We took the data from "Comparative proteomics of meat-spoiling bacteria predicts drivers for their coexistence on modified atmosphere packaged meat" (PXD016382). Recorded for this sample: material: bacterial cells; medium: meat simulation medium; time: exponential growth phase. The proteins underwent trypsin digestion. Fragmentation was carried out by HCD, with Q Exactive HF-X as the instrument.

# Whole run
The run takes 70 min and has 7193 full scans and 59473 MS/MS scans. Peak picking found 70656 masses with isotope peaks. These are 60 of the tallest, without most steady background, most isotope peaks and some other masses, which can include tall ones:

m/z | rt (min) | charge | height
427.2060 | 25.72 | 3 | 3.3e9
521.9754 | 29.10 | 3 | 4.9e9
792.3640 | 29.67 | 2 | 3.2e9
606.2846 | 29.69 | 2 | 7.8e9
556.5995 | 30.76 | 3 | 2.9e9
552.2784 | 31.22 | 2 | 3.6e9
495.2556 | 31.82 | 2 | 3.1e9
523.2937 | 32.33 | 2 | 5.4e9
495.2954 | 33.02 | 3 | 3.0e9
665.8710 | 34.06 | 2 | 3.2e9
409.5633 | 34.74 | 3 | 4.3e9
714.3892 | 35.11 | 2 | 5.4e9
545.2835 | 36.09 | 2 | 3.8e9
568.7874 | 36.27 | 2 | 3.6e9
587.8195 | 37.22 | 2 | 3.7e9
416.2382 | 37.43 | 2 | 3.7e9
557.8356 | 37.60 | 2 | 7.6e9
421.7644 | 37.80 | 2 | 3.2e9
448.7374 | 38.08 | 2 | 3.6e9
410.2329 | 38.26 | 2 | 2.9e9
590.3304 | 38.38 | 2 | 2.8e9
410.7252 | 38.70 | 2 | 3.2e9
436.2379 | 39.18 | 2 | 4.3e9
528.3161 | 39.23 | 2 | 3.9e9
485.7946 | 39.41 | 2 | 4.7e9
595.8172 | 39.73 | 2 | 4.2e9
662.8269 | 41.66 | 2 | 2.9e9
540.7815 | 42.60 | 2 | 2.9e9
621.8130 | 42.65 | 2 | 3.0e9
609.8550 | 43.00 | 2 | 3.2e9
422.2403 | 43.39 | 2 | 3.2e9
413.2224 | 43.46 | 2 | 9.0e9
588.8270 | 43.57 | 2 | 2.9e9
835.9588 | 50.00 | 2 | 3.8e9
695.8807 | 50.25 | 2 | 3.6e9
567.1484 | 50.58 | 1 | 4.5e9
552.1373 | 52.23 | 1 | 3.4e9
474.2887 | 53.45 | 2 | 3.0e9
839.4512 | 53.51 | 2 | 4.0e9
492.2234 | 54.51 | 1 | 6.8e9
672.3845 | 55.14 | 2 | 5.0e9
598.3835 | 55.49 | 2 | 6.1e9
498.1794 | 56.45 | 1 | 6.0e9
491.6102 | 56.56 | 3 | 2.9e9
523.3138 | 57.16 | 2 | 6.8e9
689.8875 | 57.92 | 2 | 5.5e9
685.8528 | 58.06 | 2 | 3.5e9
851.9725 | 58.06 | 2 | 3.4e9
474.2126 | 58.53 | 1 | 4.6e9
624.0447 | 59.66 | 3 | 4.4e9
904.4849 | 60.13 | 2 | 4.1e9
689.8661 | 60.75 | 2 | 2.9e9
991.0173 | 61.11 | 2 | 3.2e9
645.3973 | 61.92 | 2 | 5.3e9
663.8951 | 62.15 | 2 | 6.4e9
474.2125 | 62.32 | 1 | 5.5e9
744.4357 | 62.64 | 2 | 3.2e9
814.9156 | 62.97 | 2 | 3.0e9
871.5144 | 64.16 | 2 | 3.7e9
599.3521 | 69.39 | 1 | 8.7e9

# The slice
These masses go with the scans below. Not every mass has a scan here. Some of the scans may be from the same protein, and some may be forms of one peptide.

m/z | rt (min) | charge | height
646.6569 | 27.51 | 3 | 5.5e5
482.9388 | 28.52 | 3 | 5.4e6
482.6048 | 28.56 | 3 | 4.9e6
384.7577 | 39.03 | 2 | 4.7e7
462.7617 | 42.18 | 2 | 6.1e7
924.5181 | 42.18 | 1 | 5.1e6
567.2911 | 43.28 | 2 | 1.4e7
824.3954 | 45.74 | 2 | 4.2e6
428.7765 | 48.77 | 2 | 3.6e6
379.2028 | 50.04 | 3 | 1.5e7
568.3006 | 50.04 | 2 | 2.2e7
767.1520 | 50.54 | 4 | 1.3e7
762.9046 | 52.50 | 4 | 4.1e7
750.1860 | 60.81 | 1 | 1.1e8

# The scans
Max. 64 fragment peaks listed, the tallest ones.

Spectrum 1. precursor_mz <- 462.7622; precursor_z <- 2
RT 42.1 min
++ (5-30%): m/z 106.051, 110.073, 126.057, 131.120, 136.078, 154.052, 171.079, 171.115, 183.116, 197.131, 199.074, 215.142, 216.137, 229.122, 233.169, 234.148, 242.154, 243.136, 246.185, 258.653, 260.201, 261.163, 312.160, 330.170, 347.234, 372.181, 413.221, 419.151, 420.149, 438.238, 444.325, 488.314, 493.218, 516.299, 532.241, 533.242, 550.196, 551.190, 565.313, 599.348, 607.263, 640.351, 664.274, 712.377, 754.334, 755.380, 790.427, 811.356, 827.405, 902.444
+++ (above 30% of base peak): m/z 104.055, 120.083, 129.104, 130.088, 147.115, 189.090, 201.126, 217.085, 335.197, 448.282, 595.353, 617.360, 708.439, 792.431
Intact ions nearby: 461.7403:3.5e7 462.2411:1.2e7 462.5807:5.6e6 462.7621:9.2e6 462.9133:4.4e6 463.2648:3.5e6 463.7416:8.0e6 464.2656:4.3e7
Proposed peptide: SELFLTSK, probability 99%
Source protein: Aldo/keto reductase (MX635_10690, A0AAW8RD79)
What each peak is:
147.12 → y1
234.15 → y2
335.20 → y3
448.28 → y4
595.35 → y5
708.44 → y6
217.09 → b2
330.17 → b3
129.10 → y1-H2O
130.09 → y1-NH3
216.14 → y2-H2O
199.07 → b2-H2O
312.16 → b3-H2O
189.09 → a2
197.13 → int. LT-H2O
215.14 → int. LT
233.17 → int. LF-CO
243.14 → int. EL
261.16 → int. LF
120.08 → F immonium
Apparently also in the isolation window: LQELFDVQHEK, charge 3, m/z 462.58; its peaks: b2 242.15, y3 413.22, y5 640.35, y6 755.38, y7 902.44

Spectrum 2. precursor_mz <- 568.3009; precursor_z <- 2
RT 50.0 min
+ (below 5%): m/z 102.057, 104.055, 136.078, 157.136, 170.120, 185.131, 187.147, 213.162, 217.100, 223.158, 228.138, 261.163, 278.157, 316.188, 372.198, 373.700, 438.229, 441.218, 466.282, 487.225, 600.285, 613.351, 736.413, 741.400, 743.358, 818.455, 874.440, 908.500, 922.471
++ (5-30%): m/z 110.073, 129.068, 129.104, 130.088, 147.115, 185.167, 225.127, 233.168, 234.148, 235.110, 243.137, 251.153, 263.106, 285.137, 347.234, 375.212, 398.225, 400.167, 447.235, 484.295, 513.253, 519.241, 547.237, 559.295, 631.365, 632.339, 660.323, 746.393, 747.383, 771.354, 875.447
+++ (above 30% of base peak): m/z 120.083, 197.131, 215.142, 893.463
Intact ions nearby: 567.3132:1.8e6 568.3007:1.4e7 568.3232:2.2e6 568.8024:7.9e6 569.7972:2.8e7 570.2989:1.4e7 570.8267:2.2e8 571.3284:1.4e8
Proposed peptide: EIFDFHLSK, probability 99%
Source protein: Aldo/keto reductase (MX635_10690, A0AAW8RD79)
What each peak is:
147.12 → y1
234.15 → y2
347.23 → y3
484.30 → y4
631.37 → y5
316.19 → y5++
746.39 → y6
373.70 → y6++
893.46 → y7
447.24 → y7++
243.14 → b2
129.10 → y1-H2O
130.09 → y1-NH3
466.28 → y4-H2O
613.35 → y5-H2O
875.45 → y7-H2O
438.23 → y7-H2O++
225.13 → b2-H2O
372.20 → b3-H2O
487.23 → b4-H2O
771.35 → b6-H2O
102.06 → a1
215.14 → a2
559.30 → precursor-H2O++
223.16 → int. HL-CO
233.17 → int. IF-CO
235.11 → int. FD-CO
251.15 → int. HL
261.16 → int. IF
263.11 → int. FD
285.14 → int. FH
398.23 → int. FHL
400.17 → int. DFH
513.25 → int. DFHL
547.24 → int. FDFH
110.07 → H immonium
120.08 → F immonium

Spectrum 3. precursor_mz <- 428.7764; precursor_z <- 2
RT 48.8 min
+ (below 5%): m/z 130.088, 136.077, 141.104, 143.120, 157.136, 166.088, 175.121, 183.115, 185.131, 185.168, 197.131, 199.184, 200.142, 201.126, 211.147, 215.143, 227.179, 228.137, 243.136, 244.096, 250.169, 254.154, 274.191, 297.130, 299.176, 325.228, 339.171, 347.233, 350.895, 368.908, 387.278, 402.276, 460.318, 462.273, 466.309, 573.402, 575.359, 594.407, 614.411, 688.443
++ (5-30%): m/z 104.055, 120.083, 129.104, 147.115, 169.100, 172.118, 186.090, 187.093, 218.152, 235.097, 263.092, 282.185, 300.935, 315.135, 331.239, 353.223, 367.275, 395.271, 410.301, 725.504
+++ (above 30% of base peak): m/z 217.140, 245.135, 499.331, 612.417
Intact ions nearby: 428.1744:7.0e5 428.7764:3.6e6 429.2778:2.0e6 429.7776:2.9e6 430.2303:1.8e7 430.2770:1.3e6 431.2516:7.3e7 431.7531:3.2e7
Proposed peptide: MILPAIAK, probability 99%
Source protein: Amino acid permease (CKN69_07170, A0A5F0MFI5)
What each peak is:
147.12 → y1
218.15 → y2
331.24 → y3
402.28 → y4
499.33 → y5
250.17 → y5++
612.42 → y6
725.50 → y7
245.14 → b2
129.10 → y1-H2O
130.09 → y1-NH3
200.14 → y2-H2O
201.13 → y2-NH3
217.14 → a2
141.10 → int. PA-CO
157.14 → int. AI-CO
169.10 → int. PA
185.13 → int. AI
199.18 → int. IL-CO
211.15 → int. LP
227.18 → int. IL
282.19 → int. LPA
353.22 → int. PAIA
395.27 → int. ILPA
104.06 → M immonium

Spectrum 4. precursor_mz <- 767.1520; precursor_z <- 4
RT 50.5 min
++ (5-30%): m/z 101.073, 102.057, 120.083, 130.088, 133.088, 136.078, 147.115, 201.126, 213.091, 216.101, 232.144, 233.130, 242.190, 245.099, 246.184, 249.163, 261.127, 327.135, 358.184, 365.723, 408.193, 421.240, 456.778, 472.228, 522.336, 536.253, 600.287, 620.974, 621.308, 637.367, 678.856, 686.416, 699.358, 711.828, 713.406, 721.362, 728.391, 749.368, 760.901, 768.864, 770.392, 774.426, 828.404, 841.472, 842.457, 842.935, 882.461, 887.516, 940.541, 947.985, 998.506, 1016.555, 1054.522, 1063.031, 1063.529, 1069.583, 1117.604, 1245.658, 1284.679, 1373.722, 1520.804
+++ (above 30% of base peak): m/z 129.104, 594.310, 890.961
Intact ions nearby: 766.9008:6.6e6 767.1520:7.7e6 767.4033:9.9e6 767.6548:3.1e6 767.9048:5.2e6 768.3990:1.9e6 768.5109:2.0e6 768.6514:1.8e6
Proposed peptide: IKPM[Oxidation]INQVETNPYFQQTELHDYLVK selected as M+1, probability 95%
Source protein: Aldo/keto reductase (MX635_10690, A0AAW8RD79)
What each peak is:
147.12 → y1
246.18 → y2
522.34 → y4
637.37 → y5
774.43 → y6
887.52 → y7
1016.56 → y8
1117.60 → y9
1245.66 → y10
1373.72 → y11
1520.80 → y12
760.90 → y12++
890.96 → y14++
594.31 → y14+++
947.99 → y15++
998.51 → y16++
1063.03 → y17++
242.19 → b2
713.41 → b6
841.47 → b7
421.24 → b7++
940.54 → b8
1069.58 → b9
1284.68 → b11
129.10 → y1-H2O
130.09 → y1-NH3
678.86 → y11-NH3++
1054.52 → y17-NH3++
216.10 → int. TN
233.13 → int. PY-CO
245.10 → int. PM[Oxidation]
261.13 → int. PY
358.18 → int. PM[Oxidation]I
472.23 → int. PM[Oxidation]IN
600.29 → int. PM[Oxidation]INQ
699.36 → int. PM[Oxidation]INQV
101.07 → Q immonium
102.06 → E immonium
120.08 → F immonium
136.08 → Y immonium
1063.53 → y17++ isotope

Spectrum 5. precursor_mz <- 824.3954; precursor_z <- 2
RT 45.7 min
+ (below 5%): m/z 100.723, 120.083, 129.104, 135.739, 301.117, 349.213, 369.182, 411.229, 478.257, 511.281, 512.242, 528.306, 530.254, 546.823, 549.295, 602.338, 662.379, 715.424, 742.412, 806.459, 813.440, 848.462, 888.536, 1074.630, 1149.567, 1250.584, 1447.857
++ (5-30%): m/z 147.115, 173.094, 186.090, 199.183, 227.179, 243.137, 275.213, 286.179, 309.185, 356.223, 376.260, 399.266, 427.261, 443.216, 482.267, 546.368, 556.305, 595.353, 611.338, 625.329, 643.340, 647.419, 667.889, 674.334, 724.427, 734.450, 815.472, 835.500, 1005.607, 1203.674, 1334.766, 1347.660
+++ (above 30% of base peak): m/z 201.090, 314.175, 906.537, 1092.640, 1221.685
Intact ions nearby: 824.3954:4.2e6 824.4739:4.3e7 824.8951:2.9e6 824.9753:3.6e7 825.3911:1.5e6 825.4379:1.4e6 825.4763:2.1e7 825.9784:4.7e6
Proposed peptide: GGADPTDDAWLAETTK, probability 90%
Source protein: Aldo/keto reductase (MX635_10690, A0AAW8RD79)
What each peak is:
147.12 → y1
349.21 → y3
478.26 → y4
549.30 → y5
662.38 → y6
848.46 → y7
1149.57 → y10
1347.66 → y12
674.33 → y12++
186.09 → b3
301.12 → b4
129.10 → y1-H2O
Apparently also in the isolation window: AELIESVATSTGLTKK, charge 2, m/z 824.47; its peaks: b2 201.09, y2 275.21, b3 314.18, y3 376.26, b4 427.26, y5 546.37, b5 556.31, b6 643.34, y6 647.42, y7 734.45, b7 742.41, y8 835.50, y9 906.54, y10 1005.61, y11 1092.64, y12 1221.69, y13 1334.77, y14 1447.86

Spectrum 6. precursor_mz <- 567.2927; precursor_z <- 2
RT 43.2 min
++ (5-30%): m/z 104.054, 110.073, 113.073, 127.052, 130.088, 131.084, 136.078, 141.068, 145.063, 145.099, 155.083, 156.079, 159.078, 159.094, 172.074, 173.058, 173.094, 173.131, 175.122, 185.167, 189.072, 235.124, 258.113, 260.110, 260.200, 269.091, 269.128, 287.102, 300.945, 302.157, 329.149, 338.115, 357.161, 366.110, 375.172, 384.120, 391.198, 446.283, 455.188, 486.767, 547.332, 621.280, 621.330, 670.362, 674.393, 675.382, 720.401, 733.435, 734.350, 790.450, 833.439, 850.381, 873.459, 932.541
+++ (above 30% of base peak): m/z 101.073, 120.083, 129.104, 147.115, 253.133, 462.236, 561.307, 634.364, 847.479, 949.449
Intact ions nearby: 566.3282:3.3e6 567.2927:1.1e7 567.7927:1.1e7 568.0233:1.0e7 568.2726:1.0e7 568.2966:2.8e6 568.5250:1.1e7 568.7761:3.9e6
Proposed peptide: DGNGGVSTWIK, probability 99%
Source protein: Amino acid permease (CKN69_07170, A0A5F0MFI5)
What each peak is:
147.12 → y1
260.20 → y2
446.28 → y3
547.33 → y4
634.36 → y5
733.44 → y6
790.45 → y7
847.48 → y8
173.06 → b2
287.10 → b3
129.10 → y1-H2O
130.09 → y1-NH3
269.09 → b3-H2O
384.12 → b5-NH3
145.06 → a2
357.16 → int. STW-H2O
375.17 → int. STW
159.09 → W immonium

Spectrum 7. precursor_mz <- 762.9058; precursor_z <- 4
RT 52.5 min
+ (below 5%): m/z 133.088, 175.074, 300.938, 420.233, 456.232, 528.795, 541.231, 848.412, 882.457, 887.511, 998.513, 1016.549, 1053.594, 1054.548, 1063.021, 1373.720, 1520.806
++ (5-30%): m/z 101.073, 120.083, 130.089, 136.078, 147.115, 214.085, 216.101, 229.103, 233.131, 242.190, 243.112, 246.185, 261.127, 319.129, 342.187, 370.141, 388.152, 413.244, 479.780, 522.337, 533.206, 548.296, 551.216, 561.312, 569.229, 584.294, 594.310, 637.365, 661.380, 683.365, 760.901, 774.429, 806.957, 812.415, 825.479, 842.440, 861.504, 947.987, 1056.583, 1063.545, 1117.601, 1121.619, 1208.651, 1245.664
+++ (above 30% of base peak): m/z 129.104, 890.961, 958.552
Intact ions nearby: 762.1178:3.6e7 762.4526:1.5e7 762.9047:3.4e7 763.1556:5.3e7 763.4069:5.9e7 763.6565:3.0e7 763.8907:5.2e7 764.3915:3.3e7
Proposed peptide: IKPMINQVETNPYFQQTELHDYLVK, probability 99%
Source protein: Aldo/keto reductase (MX635_10690, A0AAW8RD79)
What each peak is:
147.12 → y1
246.19 → y2
522.34 → y4
637.37 → y5
774.43 → y6
887.51 → y7
1016.55 → y8
1117.60 → y9
1245.66 → y10
1373.72 → y11
1520.81 → y12
760.90 → y12++
842.44 → y13++
890.96 → y14++
594.31 → y14+++
947.99 → y15++
998.51 → y16++
1063.02 → y17++
242.19 → b2
825.48 → b7
413.24 → b7++
1053.59 → b9
683.37 → b12++
129.10 → y1-H2O
130.09 → y1-NH3
882.46 → y14-NH3++
342.19 → int. PMI
456.23 → int. PMIN
584.29 → int. PMINQ
101.07 → Q immonium
120.08 → F immonium
136.08 → Y immonium
Apparently also in the isolation window: SSGSSYPSLLQC[Carbamidomethyl]LK, charge 2, m/z 763.89; its peaks: b2 175.07, b4 319.13, y3 420.23, y4 548.30, b6 569.23, y5 661.38, y7 861.50, y8 958.55, y9 1121.62, y10 1208.65

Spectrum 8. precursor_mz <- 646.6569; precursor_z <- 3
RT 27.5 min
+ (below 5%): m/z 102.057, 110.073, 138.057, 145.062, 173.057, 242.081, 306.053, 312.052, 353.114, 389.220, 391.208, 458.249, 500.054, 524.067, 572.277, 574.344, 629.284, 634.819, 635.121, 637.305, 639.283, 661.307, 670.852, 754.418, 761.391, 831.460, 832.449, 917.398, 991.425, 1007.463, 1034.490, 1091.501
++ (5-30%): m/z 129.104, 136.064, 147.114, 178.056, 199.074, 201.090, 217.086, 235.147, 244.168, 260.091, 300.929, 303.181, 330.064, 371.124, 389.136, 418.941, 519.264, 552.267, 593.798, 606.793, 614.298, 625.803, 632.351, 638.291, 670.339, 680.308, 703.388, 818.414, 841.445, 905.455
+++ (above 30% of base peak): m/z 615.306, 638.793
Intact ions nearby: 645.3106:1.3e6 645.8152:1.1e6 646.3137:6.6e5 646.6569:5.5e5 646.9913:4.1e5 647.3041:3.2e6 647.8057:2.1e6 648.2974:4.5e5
Proposed peptide: unassigned

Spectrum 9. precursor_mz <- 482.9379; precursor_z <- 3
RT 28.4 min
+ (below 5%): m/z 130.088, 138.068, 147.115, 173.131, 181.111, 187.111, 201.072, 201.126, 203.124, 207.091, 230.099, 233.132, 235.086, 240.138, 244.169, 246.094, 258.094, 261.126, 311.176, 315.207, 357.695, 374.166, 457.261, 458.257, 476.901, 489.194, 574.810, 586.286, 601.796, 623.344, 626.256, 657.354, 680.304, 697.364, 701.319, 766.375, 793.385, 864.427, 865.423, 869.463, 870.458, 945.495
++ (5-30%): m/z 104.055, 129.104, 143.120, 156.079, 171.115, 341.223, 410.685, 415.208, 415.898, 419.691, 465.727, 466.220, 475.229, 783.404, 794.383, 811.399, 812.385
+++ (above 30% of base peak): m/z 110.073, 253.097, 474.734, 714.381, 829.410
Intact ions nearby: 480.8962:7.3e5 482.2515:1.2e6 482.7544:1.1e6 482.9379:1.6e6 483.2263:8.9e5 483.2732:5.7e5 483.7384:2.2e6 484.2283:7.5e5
Proposed peptide: ISPYVNNTKNPAK selected as M+1, probability 45%
Source protein: Amino acid permease (CKN69_07170, A0A5F0MFI5), if the peptide is right
What each peak is:
147.12 → y1
315.21 → y3
574.81 → y10++
623.34 → y11++
415.90 → y11+++
201.13 → b2
129.10 → y1-H2O
130.09 → y1-NH3
869.46 → y8-NH3
173.13 → a2
870.46 → y8-NH3 isotope

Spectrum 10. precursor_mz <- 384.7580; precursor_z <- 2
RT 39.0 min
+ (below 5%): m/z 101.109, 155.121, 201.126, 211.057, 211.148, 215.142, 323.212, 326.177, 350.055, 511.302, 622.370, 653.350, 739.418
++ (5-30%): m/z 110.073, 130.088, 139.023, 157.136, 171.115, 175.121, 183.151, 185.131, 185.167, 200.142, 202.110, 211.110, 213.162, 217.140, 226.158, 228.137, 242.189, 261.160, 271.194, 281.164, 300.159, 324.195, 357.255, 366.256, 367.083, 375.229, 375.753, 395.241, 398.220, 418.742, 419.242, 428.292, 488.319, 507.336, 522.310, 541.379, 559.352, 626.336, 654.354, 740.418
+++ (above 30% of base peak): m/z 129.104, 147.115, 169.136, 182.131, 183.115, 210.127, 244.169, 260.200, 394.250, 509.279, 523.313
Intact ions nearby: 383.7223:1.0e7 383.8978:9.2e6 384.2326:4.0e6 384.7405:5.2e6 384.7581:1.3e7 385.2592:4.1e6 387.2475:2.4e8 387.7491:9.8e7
Proposed peptide: QVIAIPK, probability 99%
Source protein: Aldo/keto reductase (MX635_10690, A0AAW8RD79)
What each peak is:
147.12 → y1
244.17 → y2
357.26 → y3
428.29 → y4
541.38 → y5
271.19 → y5++
228.14 → b2
129.10 → y1-H2O
130.09 → y1-NH3
226.16 → y2-H2O
210.13 → b2-H2O
211.11 → b2-NH3
323.21 → b3-H2O
324.20 → b3-NH3
394.25 → b4-H2O
507.34 → b5-H2O
200.14 → a2
375.75 → precursor-H2O++
101.11 → K immonium

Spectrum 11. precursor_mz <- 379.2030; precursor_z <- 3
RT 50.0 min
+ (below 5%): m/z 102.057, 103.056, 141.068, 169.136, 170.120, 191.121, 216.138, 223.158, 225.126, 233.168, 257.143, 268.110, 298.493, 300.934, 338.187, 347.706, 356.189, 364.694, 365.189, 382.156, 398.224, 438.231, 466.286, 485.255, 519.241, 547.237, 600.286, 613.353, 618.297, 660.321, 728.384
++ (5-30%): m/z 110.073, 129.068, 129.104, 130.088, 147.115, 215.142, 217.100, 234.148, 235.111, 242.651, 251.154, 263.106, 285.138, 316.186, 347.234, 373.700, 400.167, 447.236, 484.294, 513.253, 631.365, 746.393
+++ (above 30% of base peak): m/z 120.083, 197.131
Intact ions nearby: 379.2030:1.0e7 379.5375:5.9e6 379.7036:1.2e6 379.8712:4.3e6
The same neutral mass as scan 2, at another charge and at about the same time. The peaks in common include that scan's y2, y3, y4, y5, y5++, y6, y6++ and y7++.
Proposed peptide: EIFDFHLSK, probability 99%
Source protein: Aldo/keto reductase (MX635_10690, A0AAW8RD79)
What each peak is:
147.12 → y1
234.15 → y2
347.23 → y3
484.29 → y4
242.65 → y4++
631.37 → y5
316.19 → y5++
746.39 → y6
373.70 → y6++
447.24 → y7++
298.49 → y7+++
129.10 → y1-H2O
130.09 → y1-NH3
216.14 → y2-H2O
466.29 → y4-H2O
613.35 → y5-H2O
728.38 → y6-H2O
364.69 → y6-H2O++
365.19 → y6-NH3++
438.23 → y7-H2O++
225.13 → b2-H2O
102.06 → a1
215.14 → a2
223.16 → int. HL-CO
235.11 → int. FD-CO
251.15 → int. HL
257.14 → int. FH-CO
263.11 → int. FD
285.14 → int. FH
338.19 → int. HLS
398.22 → int. FHL
400.17 → int. DFH
485.26 → int. FHLS
513.25 → int. DFHL
547.24 → int. FDFH
110.07 → H immonium
120.08 → F immonium

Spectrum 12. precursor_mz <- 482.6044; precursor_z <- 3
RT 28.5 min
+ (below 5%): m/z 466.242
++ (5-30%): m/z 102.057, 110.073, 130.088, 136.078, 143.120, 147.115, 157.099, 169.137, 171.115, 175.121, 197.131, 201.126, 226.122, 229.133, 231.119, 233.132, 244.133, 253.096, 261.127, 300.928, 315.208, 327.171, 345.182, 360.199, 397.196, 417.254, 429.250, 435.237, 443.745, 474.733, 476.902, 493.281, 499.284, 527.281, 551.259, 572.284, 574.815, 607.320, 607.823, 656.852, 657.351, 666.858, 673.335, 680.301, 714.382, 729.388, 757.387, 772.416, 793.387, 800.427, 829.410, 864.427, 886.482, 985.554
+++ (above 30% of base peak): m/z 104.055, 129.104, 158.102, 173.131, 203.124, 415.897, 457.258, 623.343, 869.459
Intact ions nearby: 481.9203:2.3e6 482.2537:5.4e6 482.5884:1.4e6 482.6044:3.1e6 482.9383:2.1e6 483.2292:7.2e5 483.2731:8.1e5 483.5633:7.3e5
Proposed peptide: ISPYVNNTKNPAK, probability 99%
Source protein: Amino acid permease (CKN69_07170, A0A5F0MFI5)
What each peak is:
147.12 → y1
315.21 → y3
429.25 → y4
886.48 → y8
443.75 → y8++
985.55 → y9
493.28 → y9++
574.82 → y10++
623.34 → y11++
415.90 → y11+++
666.86 → y12++
201.13 → b2
129.10 → y1-H2O
130.09 → y1-NH3
869.46 → y8-NH3
435.24 → y8-NH3++
173.13 → a2
360.20 → int. PYV
136.08 → Y immonium
Apparently also in the isolation window: VALEM[Oxidation]QEK, charge 2, m/z 482.25; its peaks: b2 171.12, y4 551.26, y5 680.30, y6 793.39, y7 864.43

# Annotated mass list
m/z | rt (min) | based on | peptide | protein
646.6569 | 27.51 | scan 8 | unknown | -
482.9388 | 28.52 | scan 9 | ISPYVNNTKNPAK selected as M+1 (only a guess) | Amino acid permease (A0A5F0MFI5), if the peptide is right
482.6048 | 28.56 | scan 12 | ISPYVNNTKNPAK | Amino acid permease (A0A5F0MFI5)
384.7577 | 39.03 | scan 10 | QVIAIPK | Aldo/keto reductase (A0AAW8RD79)
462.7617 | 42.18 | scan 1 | SELFLTSK | Aldo/keto reductase (A0AAW8RD79)
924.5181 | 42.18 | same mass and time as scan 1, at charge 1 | SELFLTSK | Aldo/keto reductase (A0AAW8RD79)
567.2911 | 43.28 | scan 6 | DGNGGVSTWIK | Amino acid permease (A0A5F0MFI5)
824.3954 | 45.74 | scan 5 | GGADPTDDAWLAETTK | Aldo/keto reductase (A0AAW8RD79)
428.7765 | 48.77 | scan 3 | MILPAIAK | Amino acid permease (A0A5F0MFI5)
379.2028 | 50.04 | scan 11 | EIFDFHLSK | Aldo/keto reductase (A0AAW8RD79)
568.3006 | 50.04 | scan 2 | EIFDFHLSK | Aldo/keto reductase (A0AAW8RD79)
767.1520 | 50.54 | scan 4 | IKPM[Oxidation]INQVETNPYFQQTELHDYLVK selected as M+1 | Aldo/keto reductase (A0AAW8RD79)
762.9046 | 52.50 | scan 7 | IKPMINQVETNPYFQQTELHDYLVK | Aldo/keto reductase (A0AAW8RD79)
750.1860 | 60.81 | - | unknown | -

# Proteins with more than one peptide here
- Scans 1, 2, 4, 5, 7, 10 and 11: 5 peptides of Aldo/keto reductase (MX635_10690, A0AAW8RD79). These scans cover residues 71-78, 155-179, 226-232, 244-252 and 267-282 of its 287 residues.
- Scans 3, 6 and 12: 3 peptides of Amino acid permease (CKN69_07170, A0A5F0MFI5). These scans cover residues 65-75, 219-231 and 464-471 of its 477 residues. Scan 9 may belong here too.